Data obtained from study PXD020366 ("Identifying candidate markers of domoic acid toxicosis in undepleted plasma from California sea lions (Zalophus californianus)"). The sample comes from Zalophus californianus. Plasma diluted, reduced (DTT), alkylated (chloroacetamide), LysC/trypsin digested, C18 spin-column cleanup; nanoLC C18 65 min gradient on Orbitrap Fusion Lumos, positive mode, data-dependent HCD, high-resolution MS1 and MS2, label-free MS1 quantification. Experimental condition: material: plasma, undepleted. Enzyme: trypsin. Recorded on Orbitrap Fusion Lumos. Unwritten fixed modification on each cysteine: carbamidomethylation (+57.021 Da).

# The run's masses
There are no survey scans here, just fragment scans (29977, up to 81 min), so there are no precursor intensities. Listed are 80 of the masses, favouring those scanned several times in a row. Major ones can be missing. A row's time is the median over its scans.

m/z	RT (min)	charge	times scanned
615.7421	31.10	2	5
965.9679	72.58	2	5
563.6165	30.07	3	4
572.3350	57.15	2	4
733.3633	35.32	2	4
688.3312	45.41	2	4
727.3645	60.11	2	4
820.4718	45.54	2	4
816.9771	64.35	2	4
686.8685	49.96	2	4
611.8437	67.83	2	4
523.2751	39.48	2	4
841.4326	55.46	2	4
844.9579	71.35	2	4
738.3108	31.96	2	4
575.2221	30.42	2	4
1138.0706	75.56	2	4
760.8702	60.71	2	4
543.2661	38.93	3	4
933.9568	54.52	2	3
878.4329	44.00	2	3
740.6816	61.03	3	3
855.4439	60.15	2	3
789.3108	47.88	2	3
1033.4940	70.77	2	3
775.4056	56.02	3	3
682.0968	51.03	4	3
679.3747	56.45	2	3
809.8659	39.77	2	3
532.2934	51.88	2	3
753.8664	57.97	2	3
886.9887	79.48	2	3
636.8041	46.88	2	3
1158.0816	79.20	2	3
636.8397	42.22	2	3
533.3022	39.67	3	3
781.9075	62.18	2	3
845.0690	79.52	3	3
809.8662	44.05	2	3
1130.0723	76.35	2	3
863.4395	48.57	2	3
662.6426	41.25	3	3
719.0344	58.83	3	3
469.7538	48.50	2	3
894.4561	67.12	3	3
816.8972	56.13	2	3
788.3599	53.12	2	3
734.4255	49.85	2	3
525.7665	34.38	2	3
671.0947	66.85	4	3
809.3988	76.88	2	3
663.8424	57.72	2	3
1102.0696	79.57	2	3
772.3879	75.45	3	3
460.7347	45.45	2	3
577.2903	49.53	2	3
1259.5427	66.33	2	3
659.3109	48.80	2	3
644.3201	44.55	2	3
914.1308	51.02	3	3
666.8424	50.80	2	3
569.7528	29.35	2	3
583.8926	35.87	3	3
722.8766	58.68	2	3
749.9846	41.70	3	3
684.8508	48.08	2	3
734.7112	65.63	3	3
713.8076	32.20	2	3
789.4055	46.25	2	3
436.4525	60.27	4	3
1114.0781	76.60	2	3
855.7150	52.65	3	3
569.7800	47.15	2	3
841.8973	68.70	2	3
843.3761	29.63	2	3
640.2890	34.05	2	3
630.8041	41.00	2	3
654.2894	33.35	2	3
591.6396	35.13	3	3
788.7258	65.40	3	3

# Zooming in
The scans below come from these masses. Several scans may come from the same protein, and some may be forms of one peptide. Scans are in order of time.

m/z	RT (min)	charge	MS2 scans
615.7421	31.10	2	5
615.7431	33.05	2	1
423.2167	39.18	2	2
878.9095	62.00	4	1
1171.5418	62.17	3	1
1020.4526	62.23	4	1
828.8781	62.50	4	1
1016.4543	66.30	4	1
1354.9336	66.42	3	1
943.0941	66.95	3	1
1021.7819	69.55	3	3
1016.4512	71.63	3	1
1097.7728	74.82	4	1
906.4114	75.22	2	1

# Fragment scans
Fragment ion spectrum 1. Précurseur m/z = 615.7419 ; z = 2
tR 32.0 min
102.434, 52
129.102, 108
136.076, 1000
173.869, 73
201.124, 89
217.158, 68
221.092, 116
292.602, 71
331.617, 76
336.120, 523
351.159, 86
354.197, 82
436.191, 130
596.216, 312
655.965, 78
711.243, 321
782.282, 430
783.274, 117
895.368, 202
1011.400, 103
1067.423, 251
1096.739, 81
Peak identities:
129.102  y1-H2O
136.076  immonium Y
221.092  b2
336.120  b3
436.191  y3
596.216  y4
711.243  y5
782.282  y6
895.368  y7
1067.423  y9
Ranking:
#1 YGDLADCCEK, 99%

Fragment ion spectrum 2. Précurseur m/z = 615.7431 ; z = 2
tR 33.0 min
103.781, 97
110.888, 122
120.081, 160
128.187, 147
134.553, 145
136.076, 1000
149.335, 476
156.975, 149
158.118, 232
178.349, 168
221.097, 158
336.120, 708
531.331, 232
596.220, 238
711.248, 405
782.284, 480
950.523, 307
The same precursor as scan 1. Shared peaks include scan 1's b3, y4, y5 and y6.
Peak identities:
136.076  immonium Y
336.120  b3
596.220  y4
711.248  y5
782.284  y6
Ranking:
#1 YGDLADCCEK, 90%

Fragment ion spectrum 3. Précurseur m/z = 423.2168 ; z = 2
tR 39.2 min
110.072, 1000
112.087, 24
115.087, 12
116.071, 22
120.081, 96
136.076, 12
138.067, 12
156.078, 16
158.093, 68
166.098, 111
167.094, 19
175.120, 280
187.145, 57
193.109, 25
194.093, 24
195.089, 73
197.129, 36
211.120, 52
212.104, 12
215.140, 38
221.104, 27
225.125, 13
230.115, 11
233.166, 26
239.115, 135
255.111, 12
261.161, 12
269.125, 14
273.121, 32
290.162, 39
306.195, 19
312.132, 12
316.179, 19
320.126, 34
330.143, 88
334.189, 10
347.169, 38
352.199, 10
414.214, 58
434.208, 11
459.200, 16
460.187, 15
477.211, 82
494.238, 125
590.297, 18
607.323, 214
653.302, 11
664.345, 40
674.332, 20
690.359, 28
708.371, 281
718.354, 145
Peak identities:
110.072  immonium H
112.087  immonium R-NH3
120.081  immonium F
158.093  y1-NH3
175.120  y1
187.145  int TL-CO
197.129  int TL-H2O
211.120  a2
215.140  int TL
221.104  b2-H2O
233.166  int LF-CO
239.115  b2
261.161  int LF
273.121  y2-NH3
320.126  int FGD
330.143  y3-NH3
334.189  b3-H2O
347.169  y3
352.199  b3
414.214  precursor-H2O(2+)
477.211  y4-NH3
494.238  y4
590.297  y5-NH3
607.323  y5
653.302  b6-H2O
690.359  y6-H2O
708.371  y6
Ranking:
#1 HTLFGDR, 99%

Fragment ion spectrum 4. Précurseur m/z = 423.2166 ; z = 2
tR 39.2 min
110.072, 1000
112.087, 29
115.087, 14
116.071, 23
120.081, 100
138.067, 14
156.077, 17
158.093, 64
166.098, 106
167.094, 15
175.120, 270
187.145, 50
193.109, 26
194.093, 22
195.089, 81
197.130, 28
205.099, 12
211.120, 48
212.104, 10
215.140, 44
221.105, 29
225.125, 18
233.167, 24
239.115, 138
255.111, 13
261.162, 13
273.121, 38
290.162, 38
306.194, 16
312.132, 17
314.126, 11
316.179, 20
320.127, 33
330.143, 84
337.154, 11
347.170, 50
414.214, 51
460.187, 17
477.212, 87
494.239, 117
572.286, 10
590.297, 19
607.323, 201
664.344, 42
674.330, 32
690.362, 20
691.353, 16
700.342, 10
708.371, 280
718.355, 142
Same precursor as scan 3 and at about the same time. Shared peaks include that scan's b2, y1, y3, y4, y5 and y6.
Peak identities:
110.072  immonium H
112.087  immonium R-NH3
120.081  immonium F
158.093  y1-NH3
175.120  y1
187.145  int TL-CO
197.130  int TL-H2O
205.099  int FG
211.120  a2
215.140  int TL
221.105  b2-H2O
233.167  int LF-CO
239.115  b2
261.162  int LF
273.121  y2-NH3
320.127  int FGD
330.143  y3-NH3
347.170  y3
414.214  precursor-H2O(2+)
477.212  y4-NH3
494.239  y4
590.297  y5-NH3
607.323  y5
690.362  y6-H2O
708.371  y6
Ranking:
#1 HTLFGDR, 99%

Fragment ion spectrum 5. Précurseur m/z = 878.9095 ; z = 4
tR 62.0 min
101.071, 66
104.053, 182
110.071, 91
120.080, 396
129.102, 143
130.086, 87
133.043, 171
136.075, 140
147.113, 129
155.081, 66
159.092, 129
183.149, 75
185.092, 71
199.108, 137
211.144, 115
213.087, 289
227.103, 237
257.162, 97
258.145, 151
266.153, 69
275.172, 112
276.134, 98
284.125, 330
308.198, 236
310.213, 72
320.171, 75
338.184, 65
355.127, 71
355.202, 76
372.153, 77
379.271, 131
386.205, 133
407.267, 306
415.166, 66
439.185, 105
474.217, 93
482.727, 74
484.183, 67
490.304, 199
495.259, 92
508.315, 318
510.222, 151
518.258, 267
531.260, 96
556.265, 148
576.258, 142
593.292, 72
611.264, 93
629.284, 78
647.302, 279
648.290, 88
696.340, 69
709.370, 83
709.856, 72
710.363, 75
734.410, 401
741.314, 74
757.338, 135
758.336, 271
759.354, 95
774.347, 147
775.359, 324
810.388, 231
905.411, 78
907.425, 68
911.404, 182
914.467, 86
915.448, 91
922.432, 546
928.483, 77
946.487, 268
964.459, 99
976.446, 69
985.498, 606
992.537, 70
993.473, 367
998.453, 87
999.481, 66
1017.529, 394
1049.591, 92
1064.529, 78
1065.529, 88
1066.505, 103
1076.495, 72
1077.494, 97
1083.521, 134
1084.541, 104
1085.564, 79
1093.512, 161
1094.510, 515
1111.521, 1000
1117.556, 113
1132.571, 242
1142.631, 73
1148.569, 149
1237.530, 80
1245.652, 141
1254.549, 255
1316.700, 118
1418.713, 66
Peak identities:
101.071  immonium Q
104.053  immonium M
110.071  immonium H
120.080  immonium F
129.102  y1-H2O
130.086  y1-NH3
133.043  immonium C(cam)
147.113  y1
155.081  int PG
183.149  int PL-CO
185.092  int PD-CO
199.108  int TP
211.144  int PL
213.087  int PD
227.103  int PE
257.162  y2-H2O
258.145  y2-NH3
275.172  y2
276.134  int FQ
284.125  int PDA
308.198  int PPL
310.213  int PLV
320.171  b3-H2O
338.184  b3
372.153  int QEN
386.205  y3-H2O
407.267  int PPLV
415.166  int PDAM
439.185  int PEPD
474.217  b9-NH3(2+)
482.727  b9(2+)
508.315  int PPLVT
510.222  int PEPDA
518.258  y4
556.265  b10(2+)
629.284  y5-H2O
647.302  y5
696.340  b6
709.856  b13(2+)
710.363  b13(2+)+i
757.338  y6-H2O
758.336  y6-NH3
775.359  y6
810.388  b7
905.411  y7-NH3
907.425  b8
914.467  b17-NH3(2+)
922.432  y7
964.459  b9
976.446  y8-NH3
993.473  y8
1064.529  b20(2+)
1076.495  y9-H2O
1077.494  y9-NH3
1083.521  a10
1093.512  b10-H2O
1094.510  y9
1111.521  b10
1237.530  y10-NH3
1254.549  y10
1418.713  b13
Ranking:
#1 LSHKDDNPGFPPLVTPEPDAMCTAFQENEQK, 99%

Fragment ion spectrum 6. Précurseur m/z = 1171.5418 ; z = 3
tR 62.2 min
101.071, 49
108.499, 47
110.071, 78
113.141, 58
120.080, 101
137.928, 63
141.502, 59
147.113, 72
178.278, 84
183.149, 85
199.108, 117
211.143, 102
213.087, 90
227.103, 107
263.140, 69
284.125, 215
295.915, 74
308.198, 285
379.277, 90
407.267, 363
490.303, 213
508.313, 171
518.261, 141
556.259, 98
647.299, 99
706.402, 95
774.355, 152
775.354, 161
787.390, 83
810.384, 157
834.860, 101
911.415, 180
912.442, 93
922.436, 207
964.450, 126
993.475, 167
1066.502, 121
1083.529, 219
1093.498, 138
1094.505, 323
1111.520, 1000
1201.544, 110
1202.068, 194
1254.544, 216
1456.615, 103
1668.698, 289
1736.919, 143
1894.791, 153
The same neutral mass as scan 5, at another charge and at about the same time. Recurring here: scan 5's y1, y4, y5, y6, y7, y8, y9 and y10.
Peak identities:
101.071  immonium Q
110.071  immonium H
120.080  immonium F
147.113  y1
183.149  int PL-CO
199.108  int TP
211.143  int PL
213.087  int PD
227.103  int PE
284.125  int PDA
308.198  int PPL
407.267  int PPLV
508.313  int PPLVT
518.261  y4
556.259  b10(2+)
647.299  y5
775.354  y6
810.384  b7
834.860  y14(2+)
922.436  y7
964.450  b9
993.475  y8
1093.498  b10-H2O
1094.505  y9
1111.520  b10
1201.544  y21(2+)
1254.544  y10
1456.615  y12
1668.698  y14
1894.791  y16
Ranking:
#1 LSHKDDNPGFPPLVTPEPDAMCTAFQENEQK, 90%

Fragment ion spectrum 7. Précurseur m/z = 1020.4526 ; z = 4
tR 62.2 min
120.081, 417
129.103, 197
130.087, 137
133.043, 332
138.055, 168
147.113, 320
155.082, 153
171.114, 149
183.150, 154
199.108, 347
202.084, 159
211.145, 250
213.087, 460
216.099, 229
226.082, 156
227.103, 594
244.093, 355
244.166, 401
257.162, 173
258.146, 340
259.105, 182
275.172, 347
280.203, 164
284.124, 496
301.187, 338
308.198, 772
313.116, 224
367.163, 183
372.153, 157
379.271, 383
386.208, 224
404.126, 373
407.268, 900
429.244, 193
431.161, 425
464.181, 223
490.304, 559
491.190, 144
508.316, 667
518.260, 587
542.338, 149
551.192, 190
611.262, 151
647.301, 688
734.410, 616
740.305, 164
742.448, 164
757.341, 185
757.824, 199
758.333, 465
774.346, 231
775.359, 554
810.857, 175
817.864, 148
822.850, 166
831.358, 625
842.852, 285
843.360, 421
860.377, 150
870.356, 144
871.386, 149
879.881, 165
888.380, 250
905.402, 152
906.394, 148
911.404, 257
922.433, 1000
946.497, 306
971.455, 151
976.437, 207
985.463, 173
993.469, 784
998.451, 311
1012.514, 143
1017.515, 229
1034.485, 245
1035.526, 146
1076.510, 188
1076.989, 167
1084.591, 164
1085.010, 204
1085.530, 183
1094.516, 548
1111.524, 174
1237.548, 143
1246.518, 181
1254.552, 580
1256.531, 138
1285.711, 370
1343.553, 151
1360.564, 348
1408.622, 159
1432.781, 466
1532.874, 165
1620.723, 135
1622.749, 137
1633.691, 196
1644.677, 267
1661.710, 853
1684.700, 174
Relative to scan 5, the neutral mass is about 566.17 Da heavier. Shared peaks include scan 5's y2, y4, y5, y6, y7, y8, y9 and y10.
Peak identities:
120.081  immonium F
129.103  y1-H2O
130.087  y1-NH3
133.043  immonium C(cam)
147.113  y1
155.082  int PG
171.114  int TP-CO
183.150  int PL-CO
199.108  int TP
211.145  int PL
213.087  int PD
216.099  a2
226.082  b2-H2O
227.103  int PE
244.093  b2
257.162  y2-H2O
258.146  y2-NH3
275.172  y2
284.124  int PDA
308.198  int PPL
372.153  int QEN
386.208  y3-H2O
404.126  b3
407.268  int PPLV
431.161  int PDAM[+15.9949]
508.316  int PPLVT
518.260  y4
551.192  b4
647.301  y5
757.341  y6-H2O
757.824  b13(2+)
758.333  y6-NH3
775.359  y6
810.857  y14-CH4SO(2+)
822.850  b14-NH3(2+)
831.358  b14(2+)
842.852  y14(2+)
843.360  y14(2+)+i
860.377  a7
870.356  b7-H2O
879.881  b15(2+)
888.380  b7
905.402  y7-NH3
922.433  y7
976.437  y8-NH3
993.469  y8
998.451  b8-H2O
1034.485  b18(2+)
1076.510  y9-H2O
1085.010  b19(2+)
1094.516  y9
1246.518  b10
1254.552  y10
1360.564  b11
1408.622  y25-NH3(2+)
1644.677  b14-NH3
1661.710  b14
1684.700  y14
Ranking:
#1 NECFLSHKDDNPGFPPLVTPEPDAM[+15.9949]CTAFQENEQK, 98%

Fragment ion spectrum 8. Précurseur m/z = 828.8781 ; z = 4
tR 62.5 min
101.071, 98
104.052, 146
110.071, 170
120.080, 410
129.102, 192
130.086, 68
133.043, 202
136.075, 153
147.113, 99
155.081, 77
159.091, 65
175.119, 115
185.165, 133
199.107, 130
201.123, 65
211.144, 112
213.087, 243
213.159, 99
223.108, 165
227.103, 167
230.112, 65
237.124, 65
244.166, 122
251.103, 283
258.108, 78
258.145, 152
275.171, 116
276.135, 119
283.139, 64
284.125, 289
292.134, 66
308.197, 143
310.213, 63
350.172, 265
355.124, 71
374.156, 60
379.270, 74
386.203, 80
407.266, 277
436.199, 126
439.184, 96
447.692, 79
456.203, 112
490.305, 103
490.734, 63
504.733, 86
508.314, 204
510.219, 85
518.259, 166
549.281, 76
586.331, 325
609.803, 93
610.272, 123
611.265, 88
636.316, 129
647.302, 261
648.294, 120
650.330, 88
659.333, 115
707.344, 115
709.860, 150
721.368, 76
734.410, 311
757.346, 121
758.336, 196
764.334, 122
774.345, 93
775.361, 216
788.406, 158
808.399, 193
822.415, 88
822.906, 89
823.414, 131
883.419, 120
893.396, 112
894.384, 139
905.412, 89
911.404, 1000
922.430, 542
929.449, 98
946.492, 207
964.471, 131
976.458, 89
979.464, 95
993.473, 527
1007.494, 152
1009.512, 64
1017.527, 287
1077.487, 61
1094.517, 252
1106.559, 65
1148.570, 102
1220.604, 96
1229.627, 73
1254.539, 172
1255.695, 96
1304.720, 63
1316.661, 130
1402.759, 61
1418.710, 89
Relative to scan 6, the neutral mass is about 200.12 Da lighter. Recurring here: scan 6's y1, y4, y5, y6, y7, y8, y9 and y10. Shifted by that mass, divided by the ion's charge: that scan's b9 to 764.334 (b7 here), b10 to 911.404 (b8 here), b10(2+) to 456.203 (b8(2+) here).
Peak identities:
101.071  immonium Q
104.052  immonium M
110.071  immonium H
120.080  immonium F
129.102  y1-H2O
130.086  y1-NH3
133.043  immonium C(cam)
147.113  y1
155.081  int PG
185.165  int LV-CO
199.107  int TP
201.123  int VT
211.144  int PL
213.087  int PD
213.159  int LV
227.103  int PE
230.112  int QE-CO
258.108  int QE
258.145  y2-NH3
275.171  y2
276.135  int FQ
284.125  int PDA
308.197  int PPL
310.213  int PLV
374.156  b7-NH3(2+)
386.203  y3-H2O
407.266  int PPLV
439.184  int PEPD
447.692  b8-NH3(2+)
456.203  b8(2+)
504.733  b9(2+)
508.314  int PPLVT
510.219  int PEPDA
518.259  y4
609.803  b11(2+)
647.302  y5
650.330  b12-H2O(2+)
659.333  b12(2+)
709.860  b13(2+)
757.346  y6-H2O
758.336  y6-NH3
764.334  b7
775.361  y6
822.906  b15(2+)
823.414  b15(2+)+i
893.396  b8-H2O
894.384  b8-NH3
905.412  y7-NH3
911.404  b8
922.430  y7
964.471  b18(2+)
993.473  y8
1077.487  y9-NH3
1094.517  y9
1254.539  y10
1418.710  b13
Ranking:
#1 HKDDNPGFPPLVTPEPDAMCTAFQENEQK, 99%

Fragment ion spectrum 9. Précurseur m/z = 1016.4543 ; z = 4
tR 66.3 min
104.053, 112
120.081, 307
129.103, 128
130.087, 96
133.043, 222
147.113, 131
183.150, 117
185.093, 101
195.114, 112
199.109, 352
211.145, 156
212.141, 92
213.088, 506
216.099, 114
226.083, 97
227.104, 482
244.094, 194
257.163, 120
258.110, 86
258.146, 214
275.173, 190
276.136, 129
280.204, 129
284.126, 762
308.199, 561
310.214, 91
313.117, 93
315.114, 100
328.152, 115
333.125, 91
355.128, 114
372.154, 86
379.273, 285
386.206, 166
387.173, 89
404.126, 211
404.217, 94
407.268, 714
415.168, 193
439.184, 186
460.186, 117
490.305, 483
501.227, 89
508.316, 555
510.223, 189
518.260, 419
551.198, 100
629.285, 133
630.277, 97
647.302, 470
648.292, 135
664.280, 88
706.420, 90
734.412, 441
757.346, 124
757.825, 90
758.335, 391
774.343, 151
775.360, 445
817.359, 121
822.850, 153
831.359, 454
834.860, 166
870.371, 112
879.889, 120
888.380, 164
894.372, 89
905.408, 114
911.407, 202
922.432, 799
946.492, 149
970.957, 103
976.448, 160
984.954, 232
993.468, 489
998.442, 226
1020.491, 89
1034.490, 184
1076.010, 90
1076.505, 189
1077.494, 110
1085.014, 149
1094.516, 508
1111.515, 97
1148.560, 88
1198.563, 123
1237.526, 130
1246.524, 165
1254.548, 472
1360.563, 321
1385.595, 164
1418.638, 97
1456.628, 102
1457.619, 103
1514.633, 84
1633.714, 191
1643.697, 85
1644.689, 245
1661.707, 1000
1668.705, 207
Against scan 7, this peptide measures about 15.99 Da lighter. The peaks in common include scan 7's y2, y4, y5, y6, y7, y8, y9 and y10. Shifted by that mass, divided by the ion's charge: that scan's y14 to 1668.705, y14(2+) to 834.860.
Peak identities:
104.053  immonium M
120.081  immonium F
129.103  y1-H2O
130.087  y1-NH3
133.043  immonium C(cam)
147.113  y1
183.150  int PL-CO
185.093  int PD-CO
195.114  int PP
199.109  int TP
211.145  int PL
213.088  int PD
216.099  a2
226.083  b2-H2O
227.104  int PE
244.094  b2
257.163  y2-H2O
258.110  int QE
258.146  y2-NH3
275.173  y2
276.136  int FQ
284.126  int PDA
308.199  int PPL
310.214  int PLV
315.114  int CTA-H2O
328.152  int TPE
333.125  int CTA
372.154  int QEN
386.206  y3-H2O
404.126  b3
404.217  y3
407.268  int PPLV
415.168  int PDAM
439.184  int PEPD
508.316  int PPLVT
510.223  int PEPDA
518.260  y4
551.198  b4
630.277  y5-NH3
647.302  y5
664.280  b5
757.346  y6-H2O
757.825  b13(2+)
758.335  y6-NH3
775.360  y6
822.850  b14-NH3(2+)
831.359  b14(2+)
834.860  y14(2+)
879.889  b15(2+)
888.380  b7
905.408  y7-NH3
922.432  y7
976.448  y8-NH3
984.954  b17(2+)
993.468  y8
1034.490  b18(2+)
1076.010  b19-H2O(2+)
1076.505  y9-H2O
1077.494  y9-NH3
1085.014  b19(2+)
1094.516  y9
1237.526  y10-NH3
1246.524  b10
1254.548  y10
1360.563  b11
1385.595  y11
1456.628  y12
1457.619  b12
1514.633  b13
1633.714  a14
1643.697  b14-H2O
1644.689  b14-NH3
1661.707  b14
1668.705  y14
Ranking:
#1 NECFLSHKDDNPGFPPLVTPEPDAMCTAFQENEQK, 99%

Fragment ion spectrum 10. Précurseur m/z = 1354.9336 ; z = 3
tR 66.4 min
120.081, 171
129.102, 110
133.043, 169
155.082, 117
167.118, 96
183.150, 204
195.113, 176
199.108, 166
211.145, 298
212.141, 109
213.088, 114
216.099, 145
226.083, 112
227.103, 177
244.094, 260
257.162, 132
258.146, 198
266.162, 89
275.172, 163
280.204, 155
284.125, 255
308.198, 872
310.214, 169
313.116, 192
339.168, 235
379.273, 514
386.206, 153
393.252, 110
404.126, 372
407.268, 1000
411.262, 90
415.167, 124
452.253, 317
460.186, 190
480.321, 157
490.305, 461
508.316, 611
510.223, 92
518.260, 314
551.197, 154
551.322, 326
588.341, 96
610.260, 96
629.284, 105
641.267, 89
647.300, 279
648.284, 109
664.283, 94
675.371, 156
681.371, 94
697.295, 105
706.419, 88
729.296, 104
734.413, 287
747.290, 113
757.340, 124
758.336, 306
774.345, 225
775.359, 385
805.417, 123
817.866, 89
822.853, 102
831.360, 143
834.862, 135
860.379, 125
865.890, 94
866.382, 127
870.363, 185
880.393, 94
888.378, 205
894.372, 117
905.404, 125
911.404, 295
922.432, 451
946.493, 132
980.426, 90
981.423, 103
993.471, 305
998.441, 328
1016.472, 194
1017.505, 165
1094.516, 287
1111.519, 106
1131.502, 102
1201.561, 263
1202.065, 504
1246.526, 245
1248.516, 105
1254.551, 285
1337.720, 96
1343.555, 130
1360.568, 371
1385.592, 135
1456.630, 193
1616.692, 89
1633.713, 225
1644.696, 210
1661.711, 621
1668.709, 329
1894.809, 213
The same neutral mass as scan 9, at another charge and at about the same time. Shared peaks include scan 9's y7, y8, y9, y10, y11, y12, y14 and y14(2+).
Peak identities:
120.081  immonium F
129.102  y1-H2O
133.043  immonium C(cam)
155.082  int PG
167.118  int PP-CO
183.150  int PL-CO
195.113  int PP
199.108  int TP
211.145  int PL
213.088  int PD
216.099  a2
226.083  b2-H2O
227.103  int PE
244.094  b2
257.162  y2-H2O
258.146  y2-NH3
266.162  int HK
275.172  y2
284.125  int PDA
308.198  int PPL
310.214  int PLV
386.206  y3-H2O
404.126  b3
407.268  int PPLV
411.262  int PLVT
415.167  int PDAM
508.316  int PPLVT
510.223  int PEPDA
518.260  y4
551.197  b4
641.267  int PEPDAM
647.300  y5
664.283  b5
758.336  y6-NH3
775.359  y6
822.853  b14-NH3(2+)
831.360  b14(2+)
834.862  y14(2+)
860.379  a7
870.363  b7-H2O
888.378  b7
905.404  y7-NH3
922.432  y7
993.471  y8
998.441  y17(2+)
1016.472  b8
1094.516  y9
1131.502  b9
1201.561  y21(2+)
1202.065  y21(2+)+i
1246.526  b10
1254.551  y10
1343.555  b11-NH3
1360.568  b11
1385.592  y11
1456.630  y12
1633.713  a14
1644.696  b14-NH3
1661.711  b14
1668.709  y14
1894.809  y16
Ranking:
#1 NECFLSHKDDNPGFPPLVTPEPDAMCTAFQENEQK, 99%

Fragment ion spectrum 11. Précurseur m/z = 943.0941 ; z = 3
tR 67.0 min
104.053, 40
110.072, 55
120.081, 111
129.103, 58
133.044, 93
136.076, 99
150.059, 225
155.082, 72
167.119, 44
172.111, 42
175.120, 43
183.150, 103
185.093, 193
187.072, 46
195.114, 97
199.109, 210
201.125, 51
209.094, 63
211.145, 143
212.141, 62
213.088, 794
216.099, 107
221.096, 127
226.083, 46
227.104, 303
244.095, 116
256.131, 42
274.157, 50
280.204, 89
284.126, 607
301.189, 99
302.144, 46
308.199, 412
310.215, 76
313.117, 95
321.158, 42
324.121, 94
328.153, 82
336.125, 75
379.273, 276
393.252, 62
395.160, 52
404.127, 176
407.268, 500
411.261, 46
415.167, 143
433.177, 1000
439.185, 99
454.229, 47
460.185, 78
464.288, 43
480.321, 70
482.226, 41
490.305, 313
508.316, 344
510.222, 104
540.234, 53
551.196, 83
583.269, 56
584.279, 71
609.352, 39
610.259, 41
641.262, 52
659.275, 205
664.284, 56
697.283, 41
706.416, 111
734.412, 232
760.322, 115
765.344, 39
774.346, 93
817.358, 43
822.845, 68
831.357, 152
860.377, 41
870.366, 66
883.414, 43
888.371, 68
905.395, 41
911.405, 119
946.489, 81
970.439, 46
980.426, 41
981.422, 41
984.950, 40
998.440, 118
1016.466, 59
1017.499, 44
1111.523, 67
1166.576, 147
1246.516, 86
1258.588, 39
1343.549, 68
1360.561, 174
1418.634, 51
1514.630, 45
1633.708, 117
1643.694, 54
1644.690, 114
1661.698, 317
Against scan 10, this peptide measures about 1235.52 Da lighter. The peaks in common include scan 10's b4, b5, b7, b8, b10, b11, b14 and b14(2+). Moved by the same mass: scan 10's y16 to 659.275 (y6 here).
Peak identities:
104.053  immonium M
110.072  immonium H
120.081  immonium F
133.044  immonium C(cam)
150.059  y1
216.099  a2
221.096  y2
226.083  b2-H2O
244.095  b2
284.126  int PDA
308.199  int PPL
310.215  int PLV
328.153  int TPE
336.125  y3
404.127  b3
407.268  int PPLV
411.261  int PLVT
415.167  y4-H2O
433.177  y4
439.185  int PEPD
508.316  int PPLVT
510.222  int PEPDA
551.196  b4
641.262  y6-H2O
659.275  y6
664.284  b5
760.322  y7
822.845  b14-NH3(2+)
831.357  b14(2+)
860.377  a7
870.366  b7-H2O
888.371  b7
984.950  b17(2+)
998.440  b8-H2O
1016.466  b8
1166.576  y11
1246.516  b10
1343.549  b11-NH3
1360.561  b11
1514.630  b13
1633.708  a14
1643.694  b14-H2O
1644.690  b14-NH3
1661.698  b14
Ranking:
#1 NECFLSHKDDNPGFPPLVTPEPDAM, 99%

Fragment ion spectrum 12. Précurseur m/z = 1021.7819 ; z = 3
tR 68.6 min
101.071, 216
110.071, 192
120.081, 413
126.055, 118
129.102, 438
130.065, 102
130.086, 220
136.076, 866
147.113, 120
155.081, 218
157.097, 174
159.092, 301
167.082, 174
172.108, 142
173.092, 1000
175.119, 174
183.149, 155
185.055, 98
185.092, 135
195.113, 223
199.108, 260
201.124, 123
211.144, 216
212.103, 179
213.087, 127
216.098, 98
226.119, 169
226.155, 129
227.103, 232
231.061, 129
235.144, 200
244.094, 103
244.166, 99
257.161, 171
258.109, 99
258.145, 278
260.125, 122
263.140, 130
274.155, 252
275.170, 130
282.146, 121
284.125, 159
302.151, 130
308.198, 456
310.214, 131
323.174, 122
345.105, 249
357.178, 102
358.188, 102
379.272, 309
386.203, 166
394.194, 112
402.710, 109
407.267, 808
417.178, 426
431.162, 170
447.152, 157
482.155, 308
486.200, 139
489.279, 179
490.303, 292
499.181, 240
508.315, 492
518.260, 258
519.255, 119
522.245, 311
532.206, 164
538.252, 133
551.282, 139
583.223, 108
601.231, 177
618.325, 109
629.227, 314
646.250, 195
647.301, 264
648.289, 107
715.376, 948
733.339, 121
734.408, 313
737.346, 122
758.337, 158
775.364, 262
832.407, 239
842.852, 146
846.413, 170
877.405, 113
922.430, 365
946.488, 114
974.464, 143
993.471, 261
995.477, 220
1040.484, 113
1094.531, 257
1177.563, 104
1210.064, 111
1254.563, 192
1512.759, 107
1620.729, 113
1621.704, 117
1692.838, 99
Compared with scan 7, the neutral mass is about 1015.46 Da lighter. Shared peaks include scan 7's y4, y5, y6, y7, y8, y9, y10 and y14(2+). Shifted by that mass: that scan's b10 to 231.061 (b2 here), b11 to 345.105 (b3 here), b14 to 646.250 (b6 here).
Peak identities:
101.071  immonium Q
120.081  immonium F
129.102  y1-H2O
130.086  y1-NH3
147.113  y1
231.061  b2
257.161  y2-H2O
258.145  y2-NH3
275.170  y2
284.125  int PDA
302.151  int PGF
308.198  int PPL
310.214  int PLV
345.105  b3
386.203  y3-H2O
407.267  int PPLV
431.162  int PDAM[+15.9949]
482.155  b5-NH3
499.181  b5
508.315  int PPLVT
518.260  y4
629.227  b6-NH3
646.250  b6
647.301  y5
758.337  y6-NH3
775.364  y6
842.852  y14(2+)
922.430  y7
993.471  y8
1094.531  y9
1254.563  y10
Ranking:
#1 DDNPGFPPLVTPEPDAM[+15.9949]CTAFQENEQK, 99%

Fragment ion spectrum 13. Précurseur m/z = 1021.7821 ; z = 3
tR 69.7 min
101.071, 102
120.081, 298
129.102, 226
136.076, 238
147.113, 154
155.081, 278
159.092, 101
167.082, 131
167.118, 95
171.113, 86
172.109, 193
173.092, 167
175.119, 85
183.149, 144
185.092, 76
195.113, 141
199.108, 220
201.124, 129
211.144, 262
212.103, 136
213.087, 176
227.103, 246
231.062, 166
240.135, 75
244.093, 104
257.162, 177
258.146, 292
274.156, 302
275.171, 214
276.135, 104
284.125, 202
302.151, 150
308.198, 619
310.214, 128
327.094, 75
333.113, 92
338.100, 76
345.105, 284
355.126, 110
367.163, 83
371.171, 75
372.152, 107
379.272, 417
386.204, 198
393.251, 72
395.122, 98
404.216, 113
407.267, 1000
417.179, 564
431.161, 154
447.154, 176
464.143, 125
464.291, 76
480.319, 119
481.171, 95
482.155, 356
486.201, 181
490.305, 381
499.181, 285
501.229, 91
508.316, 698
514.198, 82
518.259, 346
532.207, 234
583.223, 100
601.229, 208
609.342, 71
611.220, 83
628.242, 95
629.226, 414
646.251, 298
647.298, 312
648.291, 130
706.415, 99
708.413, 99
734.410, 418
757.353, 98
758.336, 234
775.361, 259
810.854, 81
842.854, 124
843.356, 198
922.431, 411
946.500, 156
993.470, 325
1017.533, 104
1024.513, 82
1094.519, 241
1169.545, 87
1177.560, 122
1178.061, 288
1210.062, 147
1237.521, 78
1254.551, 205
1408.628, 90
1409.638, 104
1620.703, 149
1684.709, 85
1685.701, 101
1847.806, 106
The same precursor as scan 12. The peaks in common include scan 12's y4, y5, y6, y7, y8, y9, y10 and y14(2+).
Peak identities:
101.071  immonium Q
120.081  immonium F
129.102  y1-H2O
147.113  y1
231.062  b2
257.162  y2-H2O
258.146  y2-NH3
275.171  y2
284.125  int PDA
302.151  int PGF
308.198  int PPL
310.214  int PLV
327.094  b3-H2O
345.105  b3
372.152  int QEN
386.204  y3-H2O
404.216  y3
407.267  int PPLV
431.161  int PDAM[+15.9949]
481.171  b5-H2O
482.155  b5-NH3
499.181  b5
501.229  y4-NH3
508.316  int PPLVT
518.259  y4
609.342  int PGFPPL
628.242  b6-H2O
629.226  b6-NH3
646.251  b6
647.298  y5
757.353  y6-H2O
758.336  y6-NH3
775.361  y6
810.854  y14-CH4SO(2+)
842.854  y14(2+)
843.356  y14(2+)+i
922.431  y7
993.470  y8
1094.519  y9
1237.521  y10-NH3
1254.551  y10
1408.628  y25-NH3(2+)
1620.703  y14-CH4SO
1684.709  y14
1685.701  y14+i
Ranking:
#1 DDNPGFPPLVTPEPDAM[+15.9949]CTAFQENEQK, 99%

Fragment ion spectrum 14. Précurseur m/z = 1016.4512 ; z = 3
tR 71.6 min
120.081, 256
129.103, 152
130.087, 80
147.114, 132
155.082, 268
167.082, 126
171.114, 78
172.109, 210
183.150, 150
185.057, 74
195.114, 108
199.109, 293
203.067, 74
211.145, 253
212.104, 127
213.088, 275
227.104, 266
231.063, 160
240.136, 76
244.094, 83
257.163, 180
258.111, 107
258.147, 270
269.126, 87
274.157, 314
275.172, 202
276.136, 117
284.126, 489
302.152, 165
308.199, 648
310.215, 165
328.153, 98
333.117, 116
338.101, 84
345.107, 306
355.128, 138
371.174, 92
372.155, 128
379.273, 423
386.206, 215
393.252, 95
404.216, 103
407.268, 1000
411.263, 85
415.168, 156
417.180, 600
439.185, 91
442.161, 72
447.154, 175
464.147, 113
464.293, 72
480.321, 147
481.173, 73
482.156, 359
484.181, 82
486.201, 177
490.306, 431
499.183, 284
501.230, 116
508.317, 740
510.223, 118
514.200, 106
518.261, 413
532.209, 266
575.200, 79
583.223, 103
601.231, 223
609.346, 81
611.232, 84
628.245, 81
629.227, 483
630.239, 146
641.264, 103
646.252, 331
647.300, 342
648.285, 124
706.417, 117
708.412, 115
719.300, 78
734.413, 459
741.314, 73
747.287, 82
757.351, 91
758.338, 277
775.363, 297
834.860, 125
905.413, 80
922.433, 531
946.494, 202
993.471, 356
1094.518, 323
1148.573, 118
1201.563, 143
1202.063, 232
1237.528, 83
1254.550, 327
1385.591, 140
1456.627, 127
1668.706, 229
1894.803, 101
Against scan 12, the neutral mass is about 15.99 Da lighter. Shared peaks include scan 12's y2, y4, y5, y6, y7, y8, y9 and y10. Moved by the same mass, divided by the ion's charge: that scan's y14(2+) to 834.860.
Peak identities:
120.081  immonium F
129.103  y1-H2O
130.087  y1-NH3
147.114  y1
203.067  a2
231.063  b2
257.163  y2-H2O
258.147  y2-NH3
269.126  int NPG
275.172  y2
284.126  int PDA
302.152  int PGF
308.199  int PPL
310.215  int PLV
328.153  int TPE
345.107  b3
372.155  int QEN
386.206  y3-H2O
404.216  y3
407.268  int PPLV
411.263  int PLVT
415.168  int PDAM
439.185  int PEPD
442.161  b4
481.173  b5-H2O
482.156  b5-NH3
499.183  b5
501.230  y4-NH3
508.317  int PPLVT
510.223  int PEPDA
518.261  y4
575.200  int PDAMC
609.346  int PGFPPL
628.245  b6-H2O
629.227  b6-NH3
641.264  int PEPDAM
646.252  b6
647.300  y5
757.351  y6-H2O
758.338  y6-NH3
775.363  y6
834.860  y14(2+)
905.413  y7-NH3
922.433  y7
993.471  y8
1094.518  y9
1201.563  y21(2+)
1202.063  y21(2+)+i
1237.528  y10-NH3
1254.550  y10
1385.591  y11
1456.627  y12
1668.706  y14
1894.803  y16
Ranking:
#1 DDNPGFPPLVTPEPDAMCTAFQENEQK, 99%

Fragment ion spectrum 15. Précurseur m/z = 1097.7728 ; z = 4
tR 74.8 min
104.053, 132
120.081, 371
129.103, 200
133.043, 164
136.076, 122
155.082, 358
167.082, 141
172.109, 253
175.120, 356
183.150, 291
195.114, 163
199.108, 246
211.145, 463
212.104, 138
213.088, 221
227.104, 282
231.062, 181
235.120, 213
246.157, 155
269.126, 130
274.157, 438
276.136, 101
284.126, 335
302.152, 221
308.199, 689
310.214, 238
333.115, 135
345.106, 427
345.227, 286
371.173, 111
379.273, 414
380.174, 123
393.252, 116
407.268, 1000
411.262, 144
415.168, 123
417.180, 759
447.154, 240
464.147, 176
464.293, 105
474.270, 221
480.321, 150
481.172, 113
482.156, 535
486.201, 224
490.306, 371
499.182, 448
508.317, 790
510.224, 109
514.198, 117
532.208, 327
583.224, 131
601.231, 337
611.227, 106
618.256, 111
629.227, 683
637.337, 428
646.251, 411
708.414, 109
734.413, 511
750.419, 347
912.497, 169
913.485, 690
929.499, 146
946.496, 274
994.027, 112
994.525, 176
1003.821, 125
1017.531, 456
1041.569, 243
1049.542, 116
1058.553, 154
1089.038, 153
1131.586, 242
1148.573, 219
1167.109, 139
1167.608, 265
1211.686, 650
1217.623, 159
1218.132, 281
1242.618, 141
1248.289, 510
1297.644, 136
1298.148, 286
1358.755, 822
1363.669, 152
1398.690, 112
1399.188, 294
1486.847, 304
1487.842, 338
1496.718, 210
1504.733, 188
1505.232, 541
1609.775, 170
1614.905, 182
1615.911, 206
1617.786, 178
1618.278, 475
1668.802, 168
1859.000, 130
Peak identities:
104.053  immonium M
120.081  immonium F
133.043  immonium C(cam)
136.076  immonium Y
155.082  int PG
175.120  y1
183.150  int PL-CO
195.114  int PP
199.108  int TP
211.145  int PL
212.104  int NP
213.088  int PD
227.104  int PE
231.062  b2
246.157  y2
269.126  int NPG
284.126  int PDA
302.152  int PGF
308.199  int PPL
310.214  int PLV
345.106  b3
345.227  y3
407.268  int PPLV
411.262  int PLVT
415.168  int PDAM
474.270  y4
481.172  b5-H2O
482.156  b5-NH3
499.182  b5
508.317  int PPLVT
510.224  int PEPDA
618.256  a6
629.227  b6-NH3
637.337  y5
646.251  b6
750.419  y6
913.485  y7
929.499  y15(2+)
994.027  y16(2+)
994.525  y16(2+)+i
1003.821  y25(3+)
1041.569  y8
1049.542  y17-H2O(2+)
1058.553  y17(2+)
1167.608  y19(2+)
1211.686  y10
1218.132  y20(2+)
1248.289  y32(3+)
1298.148  y21(2+)
1358.755  y11
1363.669  y22(2+)
1399.188  y23(2+)
1486.847  y12
1487.842  y12+i
1496.718  y25-NH3(2+)
1505.232  y25(2+)
1609.775  y27-NH3(2+)
1614.905  y13
1615.911  y13+i
1618.278  y27(2+)
1668.802  y28(2+)
Ranking:
#1 DDNPGFPPLVTPEPDAMCTAFQ[+0.9840]ENEQKFLGKYLYEVAR, 50%
#2 DDNPGFPPLVTPEPDAMCTAFQEN[+0.9840]EQKFLGKYLYEVAR, 25%
#3 DDNPGFPPLVTPEPDAMCTAFQENEQKFLGKYLYEVAR as its M+1 isotope, 15%
#4 DDNPGFPPLVTPEPDAMCTAFQENEQ[+0.9840]KFLGKYLYEVAR, 5%

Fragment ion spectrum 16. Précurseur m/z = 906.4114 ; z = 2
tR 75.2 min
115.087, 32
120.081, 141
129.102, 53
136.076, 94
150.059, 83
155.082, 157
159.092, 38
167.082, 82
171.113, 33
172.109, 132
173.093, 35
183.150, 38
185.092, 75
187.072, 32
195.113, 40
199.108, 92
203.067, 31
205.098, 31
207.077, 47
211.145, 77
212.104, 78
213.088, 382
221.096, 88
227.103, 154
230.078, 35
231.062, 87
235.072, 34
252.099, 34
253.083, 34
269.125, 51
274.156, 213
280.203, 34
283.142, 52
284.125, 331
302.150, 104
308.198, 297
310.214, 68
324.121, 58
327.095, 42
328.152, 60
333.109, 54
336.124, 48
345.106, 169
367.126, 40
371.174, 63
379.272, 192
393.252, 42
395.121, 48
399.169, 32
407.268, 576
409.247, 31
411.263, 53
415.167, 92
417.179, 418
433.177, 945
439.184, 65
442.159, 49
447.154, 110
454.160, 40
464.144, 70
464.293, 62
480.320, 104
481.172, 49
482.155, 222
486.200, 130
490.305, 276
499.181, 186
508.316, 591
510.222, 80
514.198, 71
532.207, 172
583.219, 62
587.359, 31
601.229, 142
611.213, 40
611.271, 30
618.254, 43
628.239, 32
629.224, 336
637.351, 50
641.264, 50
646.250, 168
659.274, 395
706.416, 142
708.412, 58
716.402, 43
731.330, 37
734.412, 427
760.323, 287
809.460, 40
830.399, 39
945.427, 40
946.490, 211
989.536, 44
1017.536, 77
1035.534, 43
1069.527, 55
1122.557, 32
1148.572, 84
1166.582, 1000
Relative to scan 11, this peptide measures about 1015.45 Da lighter. Shared peaks include scan 11's y1, y2, y3, y4, y6, y7 and y11. Shifted by that mass: that scan's b10 to 231.062 (b2 here), b11 to 345.106 (b3 here), b13 to 499.181 (b5 here), b14 to 646.250 (b6 here).
Peak identities:
120.081  immonium F
150.059  y1
203.067  a2
221.096  y2
231.062  b2
269.125  int NPG
284.125  int PDA
302.150  int PGF
308.198  int PPL
310.214  int PLV
327.095  b3-H2O
328.152  int TPE
336.124  y3
345.106  b3
407.268  int PPLV
411.263  int PLVT
415.167  y4-H2O
433.177  y4
439.184  int PEPD
442.159  b4
481.172  b5-H2O
482.155  b5-NH3
499.181  b5
508.316  int PPLVT
510.222  int PEPDA
618.254  a6
628.239  b6-H2O
629.224  b6-NH3
641.264  y6-H2O
646.250  b6
659.274  y6
760.323  y7
1069.527  y10
1148.572  y11-H2O
1166.582  y11
Ranking:
#1 DDNPGFPPLVTPEPDAM, 99%

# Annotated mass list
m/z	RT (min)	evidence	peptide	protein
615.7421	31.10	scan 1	YGDLADCCEK	ALB
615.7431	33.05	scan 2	YGDLADCCEK	ALB
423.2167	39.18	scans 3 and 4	HTLFGDR	ALB
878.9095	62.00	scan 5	LSHKDDNPGFPPLVTPEPDAMCTAFQENEQK	ALB
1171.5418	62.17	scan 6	LSHKDDNPGFPPLVTPEPDAMCTAFQENEQK	ALB
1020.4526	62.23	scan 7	NECFLSHKDDNPGFPPLVTPEPDAM[+15.9949]CTAFQENEQK	ALB
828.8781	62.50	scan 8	HKDDNPGFPPLVTPEPDAMCTAFQENEQK	ALB
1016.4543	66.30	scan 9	NECFLSHKDDNPGFPPLVTPEPDAMCTAFQENEQK	ALB
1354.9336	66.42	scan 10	NECFLSHKDDNPGFPPLVTPEPDAMCTAFQENEQK	ALB
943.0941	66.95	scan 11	NECFLSHKDDNPGFPPLVTPEPDAM	ALB
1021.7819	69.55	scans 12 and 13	DDNPGFPPLVTPEPDAM[+15.9949]CTAFQENEQK	ALB
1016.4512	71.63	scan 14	DDNPGFPPLVTPEPDAMCTAFQENEQK	ALB
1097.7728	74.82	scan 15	DDNPGFPPLVTPEPDAMCTAFQ[+0.9840]ENEQKFLGKYLYEVAR (modification uncertain)	ALB
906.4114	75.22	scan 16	DDNPGFPPLVTPEPDAM	ALB

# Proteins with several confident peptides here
- Scans 1, 2, 3, 4, 5, 6, 7, 8, 9, 10, 11, 12, 13, 14, 15 and 16: 9 peptides of Albumin (ALB, A0A6J2DJK1). These scans cover residues 91-97, 108-117 and 123-168 of its 608 residues.